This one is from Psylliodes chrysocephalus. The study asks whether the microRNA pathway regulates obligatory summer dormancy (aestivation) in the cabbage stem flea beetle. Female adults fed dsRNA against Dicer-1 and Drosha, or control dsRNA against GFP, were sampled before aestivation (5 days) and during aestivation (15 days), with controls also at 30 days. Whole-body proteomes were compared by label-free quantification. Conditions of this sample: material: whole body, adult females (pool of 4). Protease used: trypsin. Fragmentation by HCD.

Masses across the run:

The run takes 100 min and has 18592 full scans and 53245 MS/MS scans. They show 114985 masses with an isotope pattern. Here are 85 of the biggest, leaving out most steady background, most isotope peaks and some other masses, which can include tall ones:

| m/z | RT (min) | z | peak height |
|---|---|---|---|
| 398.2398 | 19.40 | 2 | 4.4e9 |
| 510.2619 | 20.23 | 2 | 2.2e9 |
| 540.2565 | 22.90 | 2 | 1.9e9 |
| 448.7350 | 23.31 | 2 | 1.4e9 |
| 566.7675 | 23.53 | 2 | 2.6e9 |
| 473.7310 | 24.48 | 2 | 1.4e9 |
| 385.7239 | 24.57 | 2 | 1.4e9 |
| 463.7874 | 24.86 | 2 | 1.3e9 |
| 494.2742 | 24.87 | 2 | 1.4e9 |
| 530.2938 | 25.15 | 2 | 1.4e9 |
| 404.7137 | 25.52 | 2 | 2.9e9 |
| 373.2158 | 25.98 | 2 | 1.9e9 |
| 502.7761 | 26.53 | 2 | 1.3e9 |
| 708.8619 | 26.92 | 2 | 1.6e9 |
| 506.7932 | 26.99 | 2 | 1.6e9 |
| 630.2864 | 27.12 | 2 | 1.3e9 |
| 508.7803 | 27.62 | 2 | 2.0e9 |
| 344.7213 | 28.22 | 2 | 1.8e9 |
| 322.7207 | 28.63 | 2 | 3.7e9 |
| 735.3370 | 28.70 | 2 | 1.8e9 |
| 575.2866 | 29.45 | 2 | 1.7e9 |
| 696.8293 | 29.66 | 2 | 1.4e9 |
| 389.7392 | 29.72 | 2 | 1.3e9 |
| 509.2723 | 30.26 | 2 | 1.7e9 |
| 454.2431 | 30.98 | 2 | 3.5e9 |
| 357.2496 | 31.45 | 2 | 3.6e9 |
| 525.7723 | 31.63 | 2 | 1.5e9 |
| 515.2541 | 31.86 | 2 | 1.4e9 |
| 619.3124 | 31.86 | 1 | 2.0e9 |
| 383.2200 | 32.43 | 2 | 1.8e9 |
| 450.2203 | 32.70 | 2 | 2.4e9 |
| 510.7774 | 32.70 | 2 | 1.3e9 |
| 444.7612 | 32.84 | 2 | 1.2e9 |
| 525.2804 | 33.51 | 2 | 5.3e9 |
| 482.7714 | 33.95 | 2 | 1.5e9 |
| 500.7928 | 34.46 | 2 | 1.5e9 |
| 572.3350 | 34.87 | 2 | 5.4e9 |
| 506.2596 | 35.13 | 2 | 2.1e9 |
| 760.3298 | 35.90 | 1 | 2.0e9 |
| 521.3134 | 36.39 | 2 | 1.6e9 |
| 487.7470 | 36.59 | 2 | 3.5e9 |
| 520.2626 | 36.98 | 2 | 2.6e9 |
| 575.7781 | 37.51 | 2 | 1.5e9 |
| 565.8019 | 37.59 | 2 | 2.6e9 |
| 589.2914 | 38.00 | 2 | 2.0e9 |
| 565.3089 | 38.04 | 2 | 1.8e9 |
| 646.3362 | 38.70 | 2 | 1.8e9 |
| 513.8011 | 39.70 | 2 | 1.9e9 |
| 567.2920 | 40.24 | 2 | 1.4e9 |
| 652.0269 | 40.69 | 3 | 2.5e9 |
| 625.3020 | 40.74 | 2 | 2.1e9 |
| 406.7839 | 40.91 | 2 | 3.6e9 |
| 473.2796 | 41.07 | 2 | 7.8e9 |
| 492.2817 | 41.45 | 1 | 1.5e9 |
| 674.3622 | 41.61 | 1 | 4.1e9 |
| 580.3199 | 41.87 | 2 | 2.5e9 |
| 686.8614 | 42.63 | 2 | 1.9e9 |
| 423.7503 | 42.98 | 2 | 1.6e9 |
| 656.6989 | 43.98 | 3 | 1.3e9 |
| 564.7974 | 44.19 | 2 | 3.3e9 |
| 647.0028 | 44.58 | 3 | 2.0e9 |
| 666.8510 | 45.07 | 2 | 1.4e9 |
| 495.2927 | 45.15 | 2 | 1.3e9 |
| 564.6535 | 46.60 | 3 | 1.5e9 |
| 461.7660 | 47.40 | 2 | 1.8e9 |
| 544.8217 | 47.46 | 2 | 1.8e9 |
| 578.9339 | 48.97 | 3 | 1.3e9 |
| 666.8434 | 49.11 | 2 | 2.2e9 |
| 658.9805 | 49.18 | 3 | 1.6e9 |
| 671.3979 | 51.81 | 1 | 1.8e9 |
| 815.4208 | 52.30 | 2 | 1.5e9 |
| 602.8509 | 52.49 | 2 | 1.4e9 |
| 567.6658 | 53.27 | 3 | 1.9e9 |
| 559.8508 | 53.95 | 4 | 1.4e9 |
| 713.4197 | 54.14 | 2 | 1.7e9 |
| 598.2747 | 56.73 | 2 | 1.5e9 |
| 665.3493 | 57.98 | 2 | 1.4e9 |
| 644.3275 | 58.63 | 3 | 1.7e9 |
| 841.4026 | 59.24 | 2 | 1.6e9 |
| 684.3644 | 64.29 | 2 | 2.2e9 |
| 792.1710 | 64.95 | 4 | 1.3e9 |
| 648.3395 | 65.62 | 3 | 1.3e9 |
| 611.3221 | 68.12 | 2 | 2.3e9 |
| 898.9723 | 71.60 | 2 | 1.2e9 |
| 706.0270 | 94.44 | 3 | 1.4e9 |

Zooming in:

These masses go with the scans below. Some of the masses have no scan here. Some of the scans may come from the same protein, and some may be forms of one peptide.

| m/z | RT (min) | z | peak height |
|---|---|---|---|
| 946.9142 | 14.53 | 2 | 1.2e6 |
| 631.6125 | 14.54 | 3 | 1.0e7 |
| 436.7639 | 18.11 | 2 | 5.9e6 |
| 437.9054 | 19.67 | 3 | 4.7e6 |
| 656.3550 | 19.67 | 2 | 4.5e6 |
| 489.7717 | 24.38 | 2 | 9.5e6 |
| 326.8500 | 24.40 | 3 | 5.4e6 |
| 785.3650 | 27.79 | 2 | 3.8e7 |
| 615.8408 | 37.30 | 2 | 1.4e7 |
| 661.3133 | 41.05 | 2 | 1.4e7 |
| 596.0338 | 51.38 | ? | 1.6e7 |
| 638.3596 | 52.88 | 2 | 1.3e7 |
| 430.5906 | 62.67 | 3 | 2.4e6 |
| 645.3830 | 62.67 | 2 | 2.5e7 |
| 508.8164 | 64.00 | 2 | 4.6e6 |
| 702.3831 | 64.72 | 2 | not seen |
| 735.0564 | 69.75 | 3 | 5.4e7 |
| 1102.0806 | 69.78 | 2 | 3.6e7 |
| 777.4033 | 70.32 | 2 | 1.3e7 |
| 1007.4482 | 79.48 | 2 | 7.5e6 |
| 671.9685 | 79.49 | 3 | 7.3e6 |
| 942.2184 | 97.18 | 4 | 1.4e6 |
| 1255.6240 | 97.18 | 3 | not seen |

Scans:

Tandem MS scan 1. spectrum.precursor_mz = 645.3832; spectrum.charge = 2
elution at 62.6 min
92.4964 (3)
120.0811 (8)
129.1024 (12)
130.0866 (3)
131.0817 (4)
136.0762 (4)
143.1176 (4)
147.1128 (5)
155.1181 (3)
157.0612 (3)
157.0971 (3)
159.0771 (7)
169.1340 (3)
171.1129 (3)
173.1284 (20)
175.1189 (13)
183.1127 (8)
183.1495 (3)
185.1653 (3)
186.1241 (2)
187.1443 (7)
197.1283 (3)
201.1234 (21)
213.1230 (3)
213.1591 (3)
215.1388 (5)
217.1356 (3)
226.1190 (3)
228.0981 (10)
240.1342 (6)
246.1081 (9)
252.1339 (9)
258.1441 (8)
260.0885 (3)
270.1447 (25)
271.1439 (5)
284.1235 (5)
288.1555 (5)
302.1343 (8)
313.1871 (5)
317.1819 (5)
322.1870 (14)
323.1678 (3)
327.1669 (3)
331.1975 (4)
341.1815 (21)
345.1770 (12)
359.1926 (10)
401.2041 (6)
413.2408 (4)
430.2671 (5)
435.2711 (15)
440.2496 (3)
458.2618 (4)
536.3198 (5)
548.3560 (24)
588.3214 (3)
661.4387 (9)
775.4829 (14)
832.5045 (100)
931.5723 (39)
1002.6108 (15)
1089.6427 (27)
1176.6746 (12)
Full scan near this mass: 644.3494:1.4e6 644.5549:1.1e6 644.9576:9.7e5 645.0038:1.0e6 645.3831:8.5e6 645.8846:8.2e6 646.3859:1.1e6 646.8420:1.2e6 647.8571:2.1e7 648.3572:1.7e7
Interpreted peaks: y1+ (175.12), y2+ (322.19), y3+ (435.27), y4+ (548.36), y5+ (661.44), y6+ (775.48), y7+ (832.50), y8+ (931.57), y9+ (1002.61), y10+ (1089.64), y11+ (1176.67), b2+ (201.12), b3+ (288.16), b4+ (359.19), b5+ (458.26), y10-H2O++ (536.32), b2-H2O+ (183.11), b3-H2O+ (270.14), b4-H2O+ (341.18), b5-H2O+ (440.25), a2+ (173.13), a4+ (331.20), a5+ (430.27), int. VG-CO (129.10), int. SA-CO (131.08), int. AV-CO (143.12), int. VG (157.10), int. SA (159.08), int. AV (171.11), int. SSA-H2O (228.10), int. SAV-H2O (240.13), int. SSA (246.11), int. SAV (258.14), int. SSAV (345.18), immonium F (120.08)
Match: LSSAVGNILLFR
Certainty: almost certain, 99%
From: cAMP-dependent protein kinase type II regulatory subunit (PSYICH_LOCUS11074, A0A9P0D4J9)

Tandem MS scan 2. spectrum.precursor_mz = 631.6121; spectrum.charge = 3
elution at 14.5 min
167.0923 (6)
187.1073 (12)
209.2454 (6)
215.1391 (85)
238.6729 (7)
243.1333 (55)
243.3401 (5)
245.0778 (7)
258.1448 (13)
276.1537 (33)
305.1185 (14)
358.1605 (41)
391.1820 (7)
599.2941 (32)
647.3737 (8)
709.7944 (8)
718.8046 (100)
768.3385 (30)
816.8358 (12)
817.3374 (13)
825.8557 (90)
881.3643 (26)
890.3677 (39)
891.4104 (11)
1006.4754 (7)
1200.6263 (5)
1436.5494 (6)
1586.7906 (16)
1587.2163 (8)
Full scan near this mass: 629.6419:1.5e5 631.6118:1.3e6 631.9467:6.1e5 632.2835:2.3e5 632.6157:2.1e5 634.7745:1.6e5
Interpreted peaks: y2+ (276.15), y3+ (391.18), y5+ (647.37), y8+ (1006.48), y12++ (718.80), y13++ (768.34), y14++ (825.86), y15++ (890.37), b2+ (243.13), b3+ (358.16), y2-H2O+ (258.14), y12-H2O++ (709.79), y14-H2O++ (816.84), y14-NH3++ (817.34), y15-H2O++ (881.36), a2+ (215.14), int. ED (245.08)
Match: IEDVGEDEDEDKKDEK
Certainty: almost certain, 99%
From: Heat shock protein 83 (PSYICH_LOCUS6108, A0A9P0GD21)

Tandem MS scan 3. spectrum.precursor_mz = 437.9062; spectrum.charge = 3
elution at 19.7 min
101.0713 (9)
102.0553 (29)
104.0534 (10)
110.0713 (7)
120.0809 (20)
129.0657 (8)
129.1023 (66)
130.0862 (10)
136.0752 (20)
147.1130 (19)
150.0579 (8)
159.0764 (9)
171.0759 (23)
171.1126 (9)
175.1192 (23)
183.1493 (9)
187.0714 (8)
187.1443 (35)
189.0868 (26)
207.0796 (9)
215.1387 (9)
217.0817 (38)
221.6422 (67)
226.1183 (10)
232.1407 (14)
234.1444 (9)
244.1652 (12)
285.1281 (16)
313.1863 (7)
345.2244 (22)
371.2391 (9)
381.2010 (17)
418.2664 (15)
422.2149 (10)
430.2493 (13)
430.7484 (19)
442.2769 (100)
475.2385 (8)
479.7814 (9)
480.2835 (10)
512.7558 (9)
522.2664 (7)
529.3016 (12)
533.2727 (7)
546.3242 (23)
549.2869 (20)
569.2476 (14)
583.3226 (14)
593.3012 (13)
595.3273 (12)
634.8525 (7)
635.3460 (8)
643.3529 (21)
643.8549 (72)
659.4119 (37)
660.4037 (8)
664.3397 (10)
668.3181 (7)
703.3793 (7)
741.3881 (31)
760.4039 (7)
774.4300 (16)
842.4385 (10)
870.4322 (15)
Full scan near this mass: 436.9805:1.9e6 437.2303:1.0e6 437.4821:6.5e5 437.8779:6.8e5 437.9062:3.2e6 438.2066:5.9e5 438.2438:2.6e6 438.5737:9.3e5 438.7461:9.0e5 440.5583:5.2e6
Interpreted peaks: y1+ (175.12), y2+ (232.14), y3+ (345.22), y4+ (442.28), y4++ (221.64), y10++ (549.29), b2+ (215.14), b3+ (371.24), b5+ (583.32), b7+ (741.39), b8+ (870.43), b9-H2O++ (475.24), a2+ (187.14), a8+ (842.44), immonium E (102.06)
Match: TIRPDTGEPLGR
Certainty: almost certain, 99%
From: Heat shock protein 83 (PSYICH_LOCUS6108, A0A9P0GD21)

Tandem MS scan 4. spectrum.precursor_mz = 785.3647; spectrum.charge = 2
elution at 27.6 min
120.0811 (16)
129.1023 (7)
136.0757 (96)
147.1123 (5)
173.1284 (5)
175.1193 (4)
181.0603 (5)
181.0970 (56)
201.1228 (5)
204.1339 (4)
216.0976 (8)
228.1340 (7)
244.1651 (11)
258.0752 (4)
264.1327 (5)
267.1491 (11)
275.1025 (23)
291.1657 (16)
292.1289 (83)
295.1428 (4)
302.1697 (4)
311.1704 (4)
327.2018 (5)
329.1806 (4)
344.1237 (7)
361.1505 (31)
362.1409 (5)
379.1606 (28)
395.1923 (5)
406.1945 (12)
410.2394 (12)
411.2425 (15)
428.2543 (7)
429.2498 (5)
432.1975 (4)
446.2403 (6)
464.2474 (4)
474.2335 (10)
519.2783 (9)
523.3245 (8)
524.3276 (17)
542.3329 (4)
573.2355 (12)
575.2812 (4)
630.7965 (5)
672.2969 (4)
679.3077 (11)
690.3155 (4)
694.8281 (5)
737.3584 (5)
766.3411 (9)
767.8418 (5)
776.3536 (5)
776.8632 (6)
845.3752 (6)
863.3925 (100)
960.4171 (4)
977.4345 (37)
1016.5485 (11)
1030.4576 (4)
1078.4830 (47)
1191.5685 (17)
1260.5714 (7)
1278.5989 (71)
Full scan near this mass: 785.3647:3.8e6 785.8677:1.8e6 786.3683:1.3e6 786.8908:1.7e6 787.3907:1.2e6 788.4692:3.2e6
Interpreted peaks: y1+ (147.11), y2+ (204.13), y3+ (291.17), y4+ (406.19), y5+ (519.28), y6+ (679.31), y7+ (766.34), y8+ (863.39), y8++ (432.20), y9+ (977.43), y10+ (1078.48), y11+ (1191.57), y12+ (1278.60), b2+ (292.13), b3+ (379.16), y1-H2O+ (129.10), y8-H2O+ (845.38), y9-NH3+ (960.42), y12-H2O++ (630.80), y13-H2O++ (694.83), b2-NH3+ (275.10), b3-H2O+ (361.15), b4-H2O+ (474.23), b5-H2O+ (575.28), b6-NH3+ (690.32), a2+ (264.13), p-H2O++ (776.35), int. SL-CO (173.13), int. SL (201.12), int. QS (216.10), int. SLT (302.17), int. QSL-H2O (311.17), int. QSL (329.18), int. PSC[Carbamidomethyl]LD (573.24), immonium Y (136.08)
Match: YQSLTNPSC[Carbamidomethyl]LDSGK
Certainty: almost certain, 99%
From: Heat shock protein 83 (PSYICH_LOCUS6108, A0A9P0GD21)

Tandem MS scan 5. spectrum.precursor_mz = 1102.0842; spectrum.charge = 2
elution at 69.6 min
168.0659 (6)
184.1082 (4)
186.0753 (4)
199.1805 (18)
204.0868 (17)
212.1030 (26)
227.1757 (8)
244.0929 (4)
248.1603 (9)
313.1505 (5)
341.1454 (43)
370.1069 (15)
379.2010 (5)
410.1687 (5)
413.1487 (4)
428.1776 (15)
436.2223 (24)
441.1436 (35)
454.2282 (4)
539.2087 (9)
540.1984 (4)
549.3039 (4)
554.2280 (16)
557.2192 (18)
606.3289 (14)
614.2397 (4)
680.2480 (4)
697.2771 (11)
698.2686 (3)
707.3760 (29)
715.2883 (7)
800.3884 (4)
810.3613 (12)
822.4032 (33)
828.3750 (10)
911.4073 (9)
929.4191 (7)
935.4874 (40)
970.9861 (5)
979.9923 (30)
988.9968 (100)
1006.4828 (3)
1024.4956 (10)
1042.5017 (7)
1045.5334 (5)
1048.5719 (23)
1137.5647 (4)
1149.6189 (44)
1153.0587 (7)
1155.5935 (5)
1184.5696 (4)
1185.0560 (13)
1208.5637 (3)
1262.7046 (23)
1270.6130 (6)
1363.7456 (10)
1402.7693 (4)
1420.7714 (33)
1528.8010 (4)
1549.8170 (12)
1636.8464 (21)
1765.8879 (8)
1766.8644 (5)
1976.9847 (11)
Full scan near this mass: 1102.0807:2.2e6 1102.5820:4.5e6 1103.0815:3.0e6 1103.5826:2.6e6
Interpreted peaks: y2+ (248.16), y3+ (379.20), y4+ (436.22), y5+ (549.30), y6+ (606.33), y7+ (707.38), y8+ (822.40), y9+ (935.49), y10+ (1048.57), y11+ (1149.62), y12+ (1262.70), y13+ (1363.75), y14+ (1420.77), y15+ (1549.82), y16+ (1636.85), y17+ (1765.89), y19+ (1976.98), y19++ (989.00), y20++ (1045.53), b2+ (227.18), b11+ (1155.59), y14-H2O+ (1402.77), y19-H2O++ (979.99), a2+ (199.18), int. PN-CO (184.11), int. PN (212.10), int. NE (244.09), int. PNE (341.15), int. PNES (428.18), int. IPNE (454.23), int. PNESE (557.22), int. PNESEG (614.24)
Match: IIPNESEGTLTIIDTGIGMTK
Certainty: almost certain, 99%
From: Heat shock protein 83 (PSYICH_LOCUS6108, A0A9P0GD21)

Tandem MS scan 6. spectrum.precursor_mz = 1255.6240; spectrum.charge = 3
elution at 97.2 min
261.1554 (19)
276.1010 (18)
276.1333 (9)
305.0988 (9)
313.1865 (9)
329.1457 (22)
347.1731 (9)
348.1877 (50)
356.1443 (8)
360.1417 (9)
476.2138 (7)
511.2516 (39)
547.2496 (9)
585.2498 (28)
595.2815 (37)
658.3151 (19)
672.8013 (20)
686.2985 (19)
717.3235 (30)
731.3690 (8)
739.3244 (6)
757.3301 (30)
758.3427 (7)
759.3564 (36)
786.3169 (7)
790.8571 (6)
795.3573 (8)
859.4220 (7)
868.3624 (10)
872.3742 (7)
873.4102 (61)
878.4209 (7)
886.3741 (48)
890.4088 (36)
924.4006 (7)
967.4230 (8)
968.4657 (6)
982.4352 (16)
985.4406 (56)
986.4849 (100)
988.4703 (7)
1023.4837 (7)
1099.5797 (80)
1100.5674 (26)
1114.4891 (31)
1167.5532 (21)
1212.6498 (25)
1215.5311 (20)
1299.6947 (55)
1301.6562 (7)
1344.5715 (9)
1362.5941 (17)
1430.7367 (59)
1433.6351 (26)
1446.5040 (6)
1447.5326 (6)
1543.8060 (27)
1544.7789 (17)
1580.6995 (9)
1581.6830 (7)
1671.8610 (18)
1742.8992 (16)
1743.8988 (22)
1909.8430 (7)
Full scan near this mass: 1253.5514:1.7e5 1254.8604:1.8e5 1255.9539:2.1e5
Interpreted peaks: y2+ (261.16), y3+ (348.19), y4+ (511.25), y5+ (658.32), y6+ (759.36), y7+ (873.41), y8+ (986.48), y9+ (1099.58), y10+ (1212.65), y11+ (1299.69), y12+ (1430.74), y13+ (1543.81), y14+ (1671.86), y15+ (1742.90), b3+ (356.14), b5+ (585.25), b6+ (686.30), b7+ (757.33), b8+ (886.37), b9+ (985.44), b10+ (1114.49), b11+ (1215.53), b12+ (1362.59), b13+ (1433.64), b14+ (1580.70), y8-H2O+ (968.47), b7-H2O+ (739.32), b8-H2O+ (868.36), b9-H2O+ (967.42), b12-H2O+ (1344.57), int. FQ (276.13), int. IAQ (313.19), int. QAE (329.15), int. FQAE (476.21), y15+ isotope (1743.90)
Match: PEETQTAEVETFAFQAEIAQLMSLIINTFYSNK at M+1
Certainty: almost certain, 99%
From: Heat shock protein 83 (PSYICH_LOCUS6108, A0A9P0GD21)

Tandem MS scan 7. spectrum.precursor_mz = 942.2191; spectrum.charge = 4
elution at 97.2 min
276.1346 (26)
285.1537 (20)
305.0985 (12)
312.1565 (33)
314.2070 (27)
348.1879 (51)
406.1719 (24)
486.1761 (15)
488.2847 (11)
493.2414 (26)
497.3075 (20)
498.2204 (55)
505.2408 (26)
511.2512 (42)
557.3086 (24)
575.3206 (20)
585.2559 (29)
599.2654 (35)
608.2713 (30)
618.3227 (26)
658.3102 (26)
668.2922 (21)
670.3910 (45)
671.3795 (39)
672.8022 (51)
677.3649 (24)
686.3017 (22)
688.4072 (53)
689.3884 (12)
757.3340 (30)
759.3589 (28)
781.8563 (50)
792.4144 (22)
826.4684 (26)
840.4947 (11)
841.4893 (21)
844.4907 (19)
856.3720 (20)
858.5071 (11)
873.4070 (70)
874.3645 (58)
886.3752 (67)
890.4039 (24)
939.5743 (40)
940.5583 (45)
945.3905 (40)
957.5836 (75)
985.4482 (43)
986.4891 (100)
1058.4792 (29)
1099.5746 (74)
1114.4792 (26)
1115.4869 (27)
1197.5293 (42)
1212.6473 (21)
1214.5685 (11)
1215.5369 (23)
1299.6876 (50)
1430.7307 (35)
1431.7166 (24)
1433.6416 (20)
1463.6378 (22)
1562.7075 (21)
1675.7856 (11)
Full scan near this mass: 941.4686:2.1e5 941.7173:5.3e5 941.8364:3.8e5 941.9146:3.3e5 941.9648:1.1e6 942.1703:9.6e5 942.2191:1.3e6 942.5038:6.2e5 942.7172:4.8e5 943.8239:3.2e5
Interpreted peaks: y3+ (348.19), y4+ (511.25), y5+ (658.31), y6+ (759.36), y7+ (873.41), y8+ (986.49), y9+ (1099.57), y10+ (1212.65), y11+ (1299.69), y12+ (1430.73), b5+ (585.26), b6+ (686.30), b7+ (757.33), b8+ (886.38), b9+ (985.45), b10+ (1114.48), b11+ (1215.54), b13+ (1433.64), y4-H2O+ (493.24), y7-NH3+ (856.37), b6-H2O+ (668.29), b11-H2O+ (1197.53), b14-H2O+ (1562.71), int. FQ (276.13), int. SLI (314.21), b10+ isotope (1115.49)
Match: PEETQTAEVETFAFQAEIAQLMSLIINTFYSNK at M+2
Certainty: almost certain, 98%
From: Heat shock protein 83 (PSYICH_LOCUS6108, A0A9P0GD21)

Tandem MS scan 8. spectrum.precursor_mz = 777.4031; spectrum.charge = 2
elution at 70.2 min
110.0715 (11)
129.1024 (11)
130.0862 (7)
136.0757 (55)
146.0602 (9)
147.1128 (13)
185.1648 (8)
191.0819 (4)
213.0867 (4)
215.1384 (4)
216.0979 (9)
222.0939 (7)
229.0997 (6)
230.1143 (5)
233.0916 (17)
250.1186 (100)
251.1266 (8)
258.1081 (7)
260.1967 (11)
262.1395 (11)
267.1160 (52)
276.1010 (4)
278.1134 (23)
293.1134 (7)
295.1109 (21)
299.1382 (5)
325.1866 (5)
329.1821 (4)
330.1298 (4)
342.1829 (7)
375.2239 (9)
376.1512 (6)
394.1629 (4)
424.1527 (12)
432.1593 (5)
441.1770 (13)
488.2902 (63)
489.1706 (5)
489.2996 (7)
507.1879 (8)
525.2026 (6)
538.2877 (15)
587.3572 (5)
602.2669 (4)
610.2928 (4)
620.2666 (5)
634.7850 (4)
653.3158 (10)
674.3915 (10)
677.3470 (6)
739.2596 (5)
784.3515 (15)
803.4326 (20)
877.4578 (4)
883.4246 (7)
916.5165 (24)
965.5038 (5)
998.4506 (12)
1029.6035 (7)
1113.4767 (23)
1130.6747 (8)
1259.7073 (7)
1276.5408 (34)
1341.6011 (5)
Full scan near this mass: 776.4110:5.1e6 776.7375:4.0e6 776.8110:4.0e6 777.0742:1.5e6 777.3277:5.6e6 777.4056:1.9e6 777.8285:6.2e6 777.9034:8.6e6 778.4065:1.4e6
Interpreted peaks: y1+ (147.11), y2+ (260.20), y4+ (488.29), y5+ (587.36), y6+ (674.39), y7+ (803.43), y8+ (916.52), y9+ (1029.60), b2+ (295.11), b3+ (424.15), b4+ (525.20), y1-H2O+ (129.10), y1-NH3+ (130.09), y6-NH3++ (329.18), b4-H2O+ (507.19), a2+ (267.12), int. TL (215.14), int. PM (229.10), int. YE (293.11), int. PML (342.18), int. YET-H2O (376.15), int. YET (394.16), immonium Y (136.08)
Match: MYETLIESVPMLK
Certainty: almost certain, 99%
From: cAMP-dependent protein kinase type II regulatory subunit (PSYICH_LOCUS11074, A0A9P0D4J9)

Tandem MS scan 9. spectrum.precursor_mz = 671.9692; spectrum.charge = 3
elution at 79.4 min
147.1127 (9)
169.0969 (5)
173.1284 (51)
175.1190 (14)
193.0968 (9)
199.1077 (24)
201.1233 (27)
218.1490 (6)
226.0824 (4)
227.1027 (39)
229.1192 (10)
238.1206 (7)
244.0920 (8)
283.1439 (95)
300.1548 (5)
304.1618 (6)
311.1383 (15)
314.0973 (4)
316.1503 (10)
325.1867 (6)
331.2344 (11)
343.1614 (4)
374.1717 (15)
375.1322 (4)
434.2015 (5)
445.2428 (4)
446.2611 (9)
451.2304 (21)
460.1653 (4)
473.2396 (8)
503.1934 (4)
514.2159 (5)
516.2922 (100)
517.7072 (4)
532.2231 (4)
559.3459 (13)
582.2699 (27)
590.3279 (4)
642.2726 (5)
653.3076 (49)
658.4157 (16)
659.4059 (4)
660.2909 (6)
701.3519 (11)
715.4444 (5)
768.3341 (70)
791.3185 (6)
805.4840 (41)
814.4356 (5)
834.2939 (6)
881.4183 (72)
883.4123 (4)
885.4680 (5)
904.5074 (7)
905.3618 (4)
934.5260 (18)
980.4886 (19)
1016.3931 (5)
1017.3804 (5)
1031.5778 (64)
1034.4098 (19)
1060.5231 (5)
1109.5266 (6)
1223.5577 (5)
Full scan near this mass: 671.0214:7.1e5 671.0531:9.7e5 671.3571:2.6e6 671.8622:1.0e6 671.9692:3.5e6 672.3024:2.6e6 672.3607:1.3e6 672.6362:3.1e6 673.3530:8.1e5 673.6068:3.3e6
Interpreted peaks: y1+ (175.12), y2+ (304.16), y3+ (451.23), y4+ (582.27), y5+ (653.31), y6+ (768.33), y7+ (881.42), y8+ (980.49), y9+ (1109.53), b2+ (201.12), b3+ (316.15), b5+ (532.22), b7+ (791.32), b8+ (905.36), b9+ (1034.41), y3-NH3+ (434.20), b5-H2O+ (514.22), b6-H2O+ (642.27), b9-H2O+ (1016.39), b9-NH3+ (1017.38), a2+ (173.13), int. NE-H2O (226.08), int. LD (229.12), int. NE (244.09), int. LDA (300.15), int. NEV (343.16), int. MNE (375.13), int. DSEQ (460.17), int. EQMN (503.19)
Match: SLDSEQMNEVLDAMFER
Certainty: almost certain, 99%
From: cAMP-dependent protein kinase type II regulatory subunit (PSYICH_LOCUS11074, A0A9P0D4J9)
Further peaks fit a co-eluting peptide: YFPEFVLDLAK (2+), giving y1+ (147.11), y2+ (218.15), b2+ (311.14), y3+ (331.23), y4+ (446.26), y5+ (559.35), y6+ (658.42), y7+ (805.48), y8+ (934.53), y9+ (1031.58)

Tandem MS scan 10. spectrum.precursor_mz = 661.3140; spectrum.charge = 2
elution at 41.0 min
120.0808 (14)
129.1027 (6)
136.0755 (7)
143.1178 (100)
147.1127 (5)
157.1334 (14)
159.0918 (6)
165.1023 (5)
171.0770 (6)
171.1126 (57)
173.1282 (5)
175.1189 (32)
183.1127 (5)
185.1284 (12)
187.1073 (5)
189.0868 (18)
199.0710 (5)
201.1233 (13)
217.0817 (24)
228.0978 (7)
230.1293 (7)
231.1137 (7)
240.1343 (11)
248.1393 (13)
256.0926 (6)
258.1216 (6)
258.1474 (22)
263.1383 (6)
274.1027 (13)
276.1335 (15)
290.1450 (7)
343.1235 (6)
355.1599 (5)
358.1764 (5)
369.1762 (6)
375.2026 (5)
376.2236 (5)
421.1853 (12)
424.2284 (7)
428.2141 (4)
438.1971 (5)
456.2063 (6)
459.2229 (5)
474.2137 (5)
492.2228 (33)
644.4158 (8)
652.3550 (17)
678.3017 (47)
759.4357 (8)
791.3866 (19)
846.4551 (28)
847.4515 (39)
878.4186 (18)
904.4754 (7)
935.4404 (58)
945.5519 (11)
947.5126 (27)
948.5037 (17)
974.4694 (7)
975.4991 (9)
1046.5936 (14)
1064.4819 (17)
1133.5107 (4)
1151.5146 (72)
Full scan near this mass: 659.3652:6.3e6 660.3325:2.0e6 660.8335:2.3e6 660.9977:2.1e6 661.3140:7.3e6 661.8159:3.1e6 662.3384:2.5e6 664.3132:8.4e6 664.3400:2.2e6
Interpreted peaks: y1+ (175.12), y2+ (290.15), y3+ (421.19), y4+ (492.22), y5+ (678.30), y6+ (791.39), y7+ (878.42), y8+ (935.44), y9+ (1064.48), y10+ (1151.51), b2+ (171.11), b3+ (258.15), y4-H2O+ (474.21), y8-H2O++ (459.22), y10-H2O+ (1133.51), b3-H2O+ (240.13), b4-H2O+ (369.18), a2+ (143.12), int. SL-CO (173.13), int. SL-H2O (183.11), int. VS (187.11), int. SE-CO (189.09), int. SE-H2O (199.07), int. SL (201.12), int. SE (217.08), int. WA-CO (230.13), int. SEG-H2O (256.09), int. WA (258.12), int. SEG (274.10), immonium W (159.09)
Match: AVSEGSLWAMDR
Certainty: almost certain, 99%
From: cAMP-dependent protein kinase type II regulatory subunit (PSYICH_LOCUS11074, A0A9P0D4J9)

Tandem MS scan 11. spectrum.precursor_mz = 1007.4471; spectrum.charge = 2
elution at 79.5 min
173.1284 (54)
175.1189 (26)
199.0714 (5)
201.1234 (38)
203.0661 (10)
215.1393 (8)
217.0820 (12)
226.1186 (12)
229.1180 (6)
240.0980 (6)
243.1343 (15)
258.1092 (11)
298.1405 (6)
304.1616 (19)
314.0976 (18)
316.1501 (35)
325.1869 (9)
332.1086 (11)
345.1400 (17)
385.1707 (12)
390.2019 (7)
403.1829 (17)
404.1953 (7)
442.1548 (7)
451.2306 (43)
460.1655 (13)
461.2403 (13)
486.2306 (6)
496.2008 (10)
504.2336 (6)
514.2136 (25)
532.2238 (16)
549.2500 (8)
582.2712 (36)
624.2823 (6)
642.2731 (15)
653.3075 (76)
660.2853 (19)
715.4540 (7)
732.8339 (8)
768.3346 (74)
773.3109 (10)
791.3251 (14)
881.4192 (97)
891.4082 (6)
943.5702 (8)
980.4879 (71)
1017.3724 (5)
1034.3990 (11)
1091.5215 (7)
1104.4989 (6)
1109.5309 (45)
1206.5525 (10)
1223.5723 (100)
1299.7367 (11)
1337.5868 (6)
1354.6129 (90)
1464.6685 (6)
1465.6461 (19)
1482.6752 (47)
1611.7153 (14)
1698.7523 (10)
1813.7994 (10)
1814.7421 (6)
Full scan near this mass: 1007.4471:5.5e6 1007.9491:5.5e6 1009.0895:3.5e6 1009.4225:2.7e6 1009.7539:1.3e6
The same neutral mass as scan 9, at another charge and at about the same time. Recurring here: that scan's y2+, y3+, y4+, y5+, y6+, y7+, y8+ and y9+.
Interpreted peaks: y1+ (175.12), y2+ (304.16), y3+ (451.23), y4+ (582.27), y5+ (653.31), y6+ (768.33), y7+ (881.42), y8+ (980.49), y9+ (1109.53), y10+ (1223.57), y11+ (1354.61), y12+ (1482.68), y13+ (1611.72), y14+ (1698.75), b2+ (201.12), b3+ (316.15), b4+ (403.18), b5+ (532.22), b6+ (660.29), b7+ (791.33), y9-H2O+ (1091.52), y10-NH3+ (1206.55), y11-NH3+ (1337.59), y12-H2O+ (1464.67), y12-NH3+ (1465.65), y12-H2O++ (732.83), b3-H2O+ (298.14), b4-H2O+ (385.17), b5-H2O+ (514.21), b6-H2O+ (642.27), b7-H2O+ (773.31), a2+ (173.13), a5+ (504.23), int. SE-H2O (199.07), int. DS (203.07), int. SE (217.08), int. LD (229.12), int. EQ-H2O (240.10), int. EQ (258.11), int. DSE-H2O (314.10), int. DSE (332.11), int. SEQ (345.14), int. DSEQ (460.17)
Match: SLDSEQMNEVLDAMFER
Certainty: almost certain, 99%
From: cAMP-dependent protein kinase type II regulatory subunit (PSYICH_LOCUS11074, A0A9P0D4J9)

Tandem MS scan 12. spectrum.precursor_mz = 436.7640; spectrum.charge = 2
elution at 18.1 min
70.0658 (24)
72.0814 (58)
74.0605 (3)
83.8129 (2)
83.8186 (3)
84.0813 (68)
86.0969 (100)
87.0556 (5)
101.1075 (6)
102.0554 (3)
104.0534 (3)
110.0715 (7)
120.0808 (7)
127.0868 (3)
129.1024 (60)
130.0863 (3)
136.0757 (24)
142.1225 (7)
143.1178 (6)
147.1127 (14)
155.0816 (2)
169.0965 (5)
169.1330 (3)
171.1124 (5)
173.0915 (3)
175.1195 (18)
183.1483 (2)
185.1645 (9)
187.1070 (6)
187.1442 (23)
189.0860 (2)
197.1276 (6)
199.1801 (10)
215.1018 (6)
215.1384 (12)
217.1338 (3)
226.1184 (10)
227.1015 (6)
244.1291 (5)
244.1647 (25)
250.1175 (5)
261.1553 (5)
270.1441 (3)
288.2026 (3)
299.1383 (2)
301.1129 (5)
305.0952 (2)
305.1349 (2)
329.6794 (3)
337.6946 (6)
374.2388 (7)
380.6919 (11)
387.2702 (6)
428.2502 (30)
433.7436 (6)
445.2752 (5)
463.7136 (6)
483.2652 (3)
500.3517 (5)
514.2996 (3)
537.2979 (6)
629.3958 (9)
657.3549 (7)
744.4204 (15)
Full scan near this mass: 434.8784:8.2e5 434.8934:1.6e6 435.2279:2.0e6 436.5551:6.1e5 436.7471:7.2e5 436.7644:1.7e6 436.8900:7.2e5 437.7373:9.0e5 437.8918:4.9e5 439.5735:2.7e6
Interpreted peaks: y1+ (175.12), y2+ (288.20), y3+ (387.27), y4+ (500.35), y5+ (629.40), y6+ (744.42), b2+ (244.13), b2-H2O+ (226.12), b2-NH3+ (227.10), a1+ (101.11), p-NH3++ (428.25), immonium V (72.08), immonium K-NH3 (84.08), immonium L/I (86.10), immonium E (102.06)
Match: KDELVIR
Certainty: almost certain, 99%
From: cAMP-dependent protein kinase type II regulatory subunit (PSYICH_LOCUS11074, A0A9P0D4J9)

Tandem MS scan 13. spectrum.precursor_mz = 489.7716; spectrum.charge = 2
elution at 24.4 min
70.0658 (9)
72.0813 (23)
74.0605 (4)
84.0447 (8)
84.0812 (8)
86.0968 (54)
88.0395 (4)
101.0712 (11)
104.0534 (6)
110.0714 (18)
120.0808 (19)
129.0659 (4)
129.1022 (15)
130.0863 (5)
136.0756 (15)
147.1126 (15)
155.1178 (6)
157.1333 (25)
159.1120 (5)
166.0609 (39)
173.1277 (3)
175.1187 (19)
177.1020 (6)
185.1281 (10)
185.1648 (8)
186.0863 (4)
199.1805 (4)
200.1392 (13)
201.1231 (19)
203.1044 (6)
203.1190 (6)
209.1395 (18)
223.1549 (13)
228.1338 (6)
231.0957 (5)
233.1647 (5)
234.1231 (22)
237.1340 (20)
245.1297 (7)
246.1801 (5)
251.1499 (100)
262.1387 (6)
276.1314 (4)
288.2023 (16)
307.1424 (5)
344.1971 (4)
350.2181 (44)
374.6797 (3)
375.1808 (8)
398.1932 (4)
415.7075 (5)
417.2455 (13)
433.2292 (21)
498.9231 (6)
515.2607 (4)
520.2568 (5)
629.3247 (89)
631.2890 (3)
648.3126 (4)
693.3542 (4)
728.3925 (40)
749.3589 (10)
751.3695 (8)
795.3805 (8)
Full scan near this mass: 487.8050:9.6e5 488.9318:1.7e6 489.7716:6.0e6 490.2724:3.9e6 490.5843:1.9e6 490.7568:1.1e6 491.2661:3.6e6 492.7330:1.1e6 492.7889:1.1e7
Interpreted peaks: y1+ (175.12), y2+ (288.20), y3+ (417.25), y5+ (629.32), y6+ (728.39), y7++ (433.23), b2+ (251.15), b3+ (350.22), a2+ (223.15), int. HV-CO (209.14), int. HV (237.13), immonium P (70.07), immonium V (72.08), immonium E-H2O (84.04), immonium L/I (86.10), immonium D (88.04), immonium H (110.07)
Match: IHVPDELR
Certainty: almost certain, 99%
From: cAMP-dependent protein kinase type II regulatory subunit (PSYICH_LOCUS11074, A0A9P0D4J9)

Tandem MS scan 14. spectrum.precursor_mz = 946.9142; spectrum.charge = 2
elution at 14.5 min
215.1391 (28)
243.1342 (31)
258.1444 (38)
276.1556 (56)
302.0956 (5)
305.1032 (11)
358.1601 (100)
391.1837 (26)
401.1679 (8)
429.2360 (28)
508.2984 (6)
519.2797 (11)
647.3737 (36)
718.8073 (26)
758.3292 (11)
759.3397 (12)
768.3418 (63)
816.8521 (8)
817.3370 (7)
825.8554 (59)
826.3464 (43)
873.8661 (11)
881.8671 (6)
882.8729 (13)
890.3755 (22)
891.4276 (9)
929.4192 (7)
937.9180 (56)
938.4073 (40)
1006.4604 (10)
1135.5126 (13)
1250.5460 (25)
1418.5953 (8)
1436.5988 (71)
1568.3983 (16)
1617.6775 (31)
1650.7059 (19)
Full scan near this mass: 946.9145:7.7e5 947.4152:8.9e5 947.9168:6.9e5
Same neutral mass as scan 2, at another charge and at about the same time. Shared peaks include that scan's b3+, y2+, y3+, y5+, y12++, y13++, y14++ and y15++.
Interpreted peaks: y2+ (276.16), y3+ (391.18), y4+ (519.28), y5+ (647.37), y9+ (1135.51), y10+ (1250.55), y12+ (1436.60), y12++ (718.81), y13++ (768.34), y14+ (1650.71), y14++ (825.86), y15++ (890.38), b2+ (243.13), b3+ (358.16), b7+ (758.33), b14+ (1617.68), b15++ (873.87), y2-H2O+ (258.14), y12-H2O+ (1418.60), y13-H2O++ (759.34), y14-H2O++ (816.85), y14-NH3++ (817.34), y15-NH3++ (881.87), a2+ (215.14), p-H2O++ (937.92), p-NH3++ (938.41), int. EDVG (401.17)
Match: IEDVGEDEDEDKKDEK
Certainty: almost certain, 99%
From: Heat shock protein 83 (PSYICH_LOCUS6108, A0A9P0GD21)

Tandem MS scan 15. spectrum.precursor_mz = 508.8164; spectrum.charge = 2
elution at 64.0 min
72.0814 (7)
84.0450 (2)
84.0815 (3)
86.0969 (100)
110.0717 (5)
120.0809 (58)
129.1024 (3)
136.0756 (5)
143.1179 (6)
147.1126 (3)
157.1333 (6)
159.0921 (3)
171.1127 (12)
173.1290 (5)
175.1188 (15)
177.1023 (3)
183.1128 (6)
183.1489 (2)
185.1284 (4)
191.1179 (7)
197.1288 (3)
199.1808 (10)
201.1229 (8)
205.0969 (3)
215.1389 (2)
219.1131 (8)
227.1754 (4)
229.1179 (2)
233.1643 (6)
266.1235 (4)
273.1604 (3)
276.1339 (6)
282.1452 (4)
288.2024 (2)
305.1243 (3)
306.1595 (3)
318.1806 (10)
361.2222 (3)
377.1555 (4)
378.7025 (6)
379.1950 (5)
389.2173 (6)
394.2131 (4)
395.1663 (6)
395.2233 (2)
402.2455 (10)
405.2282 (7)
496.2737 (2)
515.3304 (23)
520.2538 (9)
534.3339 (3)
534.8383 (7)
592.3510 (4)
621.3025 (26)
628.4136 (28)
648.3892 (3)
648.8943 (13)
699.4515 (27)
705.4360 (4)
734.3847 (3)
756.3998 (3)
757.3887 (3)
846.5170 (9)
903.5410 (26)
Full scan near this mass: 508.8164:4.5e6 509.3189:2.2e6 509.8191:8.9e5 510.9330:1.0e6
Interpreted peaks: y1+ (175.12), y2+ (288.20), y3+ (402.25), y4+ (515.33), y5+ (628.41), y6+ (699.45), y7+ (846.52), y8+ (903.54), b2+ (171.11), b3+ (318.18), b4+ (389.22), a2+ (143.12), a4+ (361.22), int. AL-CO (157.13), int. GF-CO (177.10), int. AL (185.13), int. FA-CO (191.12), int. LL-CO (199.18), int. GF (205.10), int. FA (219.11), int. LL (227.18), int. GFA (276.13), immonium L/I (86.10), immonium F (120.08)
Match: IGFALLNLR
Certainty: almost certain, 99%
From: DUF3668 domain-containing protein (PSYICH_LOCUS2046, A0A9P0G7S9)

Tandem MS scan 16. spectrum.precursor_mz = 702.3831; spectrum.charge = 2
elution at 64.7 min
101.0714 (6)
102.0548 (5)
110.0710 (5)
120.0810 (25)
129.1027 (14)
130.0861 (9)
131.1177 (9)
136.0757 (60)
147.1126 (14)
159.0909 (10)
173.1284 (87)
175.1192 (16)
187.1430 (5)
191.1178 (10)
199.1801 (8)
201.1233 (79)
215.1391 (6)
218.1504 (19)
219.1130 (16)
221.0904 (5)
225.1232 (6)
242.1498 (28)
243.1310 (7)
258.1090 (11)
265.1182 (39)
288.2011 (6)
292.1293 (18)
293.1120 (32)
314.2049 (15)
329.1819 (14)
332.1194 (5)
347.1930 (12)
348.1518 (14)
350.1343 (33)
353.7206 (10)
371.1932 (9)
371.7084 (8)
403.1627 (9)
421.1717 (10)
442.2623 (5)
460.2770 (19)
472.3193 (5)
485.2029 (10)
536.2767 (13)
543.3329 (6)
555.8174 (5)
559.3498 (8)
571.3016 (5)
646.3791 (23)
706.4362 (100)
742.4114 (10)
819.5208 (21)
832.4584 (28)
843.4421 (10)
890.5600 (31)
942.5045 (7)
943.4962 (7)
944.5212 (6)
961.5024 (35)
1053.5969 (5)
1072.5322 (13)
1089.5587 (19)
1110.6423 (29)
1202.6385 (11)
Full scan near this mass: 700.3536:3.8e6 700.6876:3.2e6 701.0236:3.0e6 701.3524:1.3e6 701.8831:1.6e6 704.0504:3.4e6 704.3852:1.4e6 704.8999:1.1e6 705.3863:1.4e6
Interpreted peaks: y1+ (147.11), y2+ (218.15), y3+ (347.19), y4+ (460.28), y5+ (559.35), y6+ (646.38), y7+ (832.46), y8+ (961.50), y9+ (1089.56), y10+ (1202.64), b2+ (201.12), b3+ (314.20), b4+ (442.26), b5+ (571.30), b8+ (943.50), y1-H2O+ (129.10), y1-NH3+ (130.09), y3-H2O+ (329.18), y9-NH3+ (1072.53), y9-H2O++ (536.28), a2+ (173.13), int. LQE (371.19), int. EWS (403.16), immonium Q (101.07), immonium E (102.05), immonium W (159.09)
Match: SLLQEWSVLEAK at M+1
Certainty: almost certain, 99%
From: DUF3668 domain-containing protein (PSYICH_LOCUS2046, A0A9P0G7S9)

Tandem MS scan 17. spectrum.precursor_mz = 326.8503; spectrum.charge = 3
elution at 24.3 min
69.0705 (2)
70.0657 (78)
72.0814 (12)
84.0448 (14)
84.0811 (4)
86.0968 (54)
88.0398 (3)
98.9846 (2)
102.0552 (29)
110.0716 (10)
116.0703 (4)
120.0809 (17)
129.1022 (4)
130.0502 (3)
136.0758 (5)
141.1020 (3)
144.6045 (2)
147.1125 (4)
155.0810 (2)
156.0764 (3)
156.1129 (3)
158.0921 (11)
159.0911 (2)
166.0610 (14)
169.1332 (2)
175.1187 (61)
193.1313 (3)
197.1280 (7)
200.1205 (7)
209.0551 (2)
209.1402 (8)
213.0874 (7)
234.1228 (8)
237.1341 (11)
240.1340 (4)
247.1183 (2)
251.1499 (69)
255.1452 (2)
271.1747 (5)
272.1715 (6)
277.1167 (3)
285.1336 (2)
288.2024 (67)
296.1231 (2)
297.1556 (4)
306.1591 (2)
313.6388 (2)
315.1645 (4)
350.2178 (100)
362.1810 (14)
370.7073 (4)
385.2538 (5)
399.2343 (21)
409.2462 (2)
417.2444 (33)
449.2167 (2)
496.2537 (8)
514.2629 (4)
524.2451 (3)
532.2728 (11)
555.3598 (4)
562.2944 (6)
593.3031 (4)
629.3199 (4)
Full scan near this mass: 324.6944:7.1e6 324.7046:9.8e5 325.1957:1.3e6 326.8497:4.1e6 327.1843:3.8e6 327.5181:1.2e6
Same neutral mass as scan 13, at another charge and at about the same time. Shared peaks include scan 13's b2+, b3+, y1+, y2+, y3+ and y5+.
Interpreted peaks: y1+ (175.12), y2+ (288.20), y2++ (144.60), y3+ (417.24), y4+ (532.27), y5+ (629.32), y5++ (315.16), b2+ (251.15), b3+ (350.22), b5+ (562.29), y1-NH3+ (158.09), y2-NH3+ (271.17), y3-H2O+ (399.23), y3-H2O++ (200.12), y4-H2O+ (514.26), y5-H2O++ (306.16), int. VP-CO (169.13), int. VP (197.13), int. HV-CO (209.14), int. PD (213.09), int. HV (237.13), int. HVPD (449.22), immonium P (70.07), immonium V (72.08), immonium E-H2O (84.04), immonium L/I (86.10), immonium D (88.04), immonium E (102.06), immonium H (110.07)
Match: IHVPDELR
Certainty: almost certain, 99%
From: cAMP-dependent protein kinase type II regulatory subunit (PSYICH_LOCUS11074, A0A9P0D4J9)

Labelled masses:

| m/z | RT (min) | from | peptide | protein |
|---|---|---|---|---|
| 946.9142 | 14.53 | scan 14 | IEDVGEDEDEDKKDEK | Heat shock protein 83 (A0A9P0GD21) |
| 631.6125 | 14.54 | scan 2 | IEDVGEDEDEDKKDEK | Heat shock protein 83 (A0A9P0GD21) |
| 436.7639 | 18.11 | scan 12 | KDELVIR | cAMP-dependent protein kinase type II regulatory subunit (A0A9P0D4J9) |
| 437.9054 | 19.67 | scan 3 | TIRPDTGEPLGR | Heat shock protein 83 (A0A9P0GD21) |
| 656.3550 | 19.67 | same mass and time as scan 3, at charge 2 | TIRPDTGEPLGR | Heat shock protein 83 (A0A9P0GD21) |
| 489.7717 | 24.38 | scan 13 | IHVPDELR | cAMP-dependent protein kinase type II regulatory subunit (A0A9P0D4J9) |
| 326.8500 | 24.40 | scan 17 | IHVPDELR | cAMP-dependent protein kinase type II regulatory subunit (A0A9P0D4J9) |
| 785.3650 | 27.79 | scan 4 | YQSLTNPSC[Carbamidomethyl]LDSGK | Heat shock protein 83 (A0A9P0GD21) |
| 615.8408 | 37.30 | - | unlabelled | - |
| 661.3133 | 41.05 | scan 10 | AVSEGSLWAMDR | cAMP-dependent protein kinase type II regulatory subunit (A0A9P0D4J9) |
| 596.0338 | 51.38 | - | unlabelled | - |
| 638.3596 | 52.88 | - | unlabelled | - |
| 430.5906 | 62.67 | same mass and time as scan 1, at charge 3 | LSSAVGNILLFR | cAMP-dependent protein kinase type II regulatory subunit (A0A9P0D4J9) |
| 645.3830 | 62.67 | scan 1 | LSSAVGNILLFR | cAMP-dependent protein kinase type II regulatory subunit (A0A9P0D4J9) |
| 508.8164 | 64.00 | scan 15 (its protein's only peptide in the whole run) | IGFALLNLR | DUF3668 domain-containing protein (A0A9P0G7S9) (rests on one peptide) |
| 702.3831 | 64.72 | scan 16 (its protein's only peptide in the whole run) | SLLQEWSVLEAK at M+1 | DUF3668 domain-containing protein (A0A9P0G7S9) (rests on one peptide) |
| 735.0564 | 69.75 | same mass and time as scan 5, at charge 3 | IIPNESEGTLTIIDTGIGMTK | Heat shock protein 83 (A0A9P0GD21) |
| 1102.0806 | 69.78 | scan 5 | IIPNESEGTLTIIDTGIGMTK | Heat shock protein 83 (A0A9P0GD21) |
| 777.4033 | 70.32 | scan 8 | MYETLIESVPMLK | cAMP-dependent protein kinase type II regulatory subunit (A0A9P0D4J9) |
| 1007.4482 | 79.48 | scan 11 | SLDSEQMNEVLDAMFER | cAMP-dependent protein kinase type II regulatory subunit (A0A9P0D4J9) |
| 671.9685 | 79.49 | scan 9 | SLDSEQMNEVLDAMFER | cAMP-dependent protein kinase type II regulatory subunit (A0A9P0D4J9) |
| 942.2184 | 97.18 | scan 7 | PEETQTAEVETFAFQAEIAQLMSLIINTFYSNK at M+2 | Heat shock protein 83 (A0A9P0GD21) |
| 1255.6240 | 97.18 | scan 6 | PEETQTAEVETFAFQAEIAQLMSLIINTFYSNK at M+1 | Heat shock protein 83 (A0A9P0GD21) |

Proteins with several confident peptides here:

- Scans 1, 8, 9, 10, 11, 12, 13 and 17: 6 peptides of cAMP-dependent protein kinase type II regulatory subunit (PSYICH_LOCUS11074, A0A9P0D4J9). These scans cover residues 10-17, 123-151, 155-161, 218-229 and 246-258 of its 391 residues.
- Scans 2, 3, 4, 5, 6, 7 and 14: 5 peptides of Heat shock protein 83 (PSYICH_LOCUS6108, A0A9P0GD21). These scans cover residues 2-34, 54-67, 73-93, 164-175 and 245-260 of its 719 residues.
- Scans 15 and 16: 2 peptides of DUF3668 domain-containing protein (PSYICH_LOCUS2046, A0A9P0G7S9). These scans cover residues 91-99 and 739-750 of its 829 residues.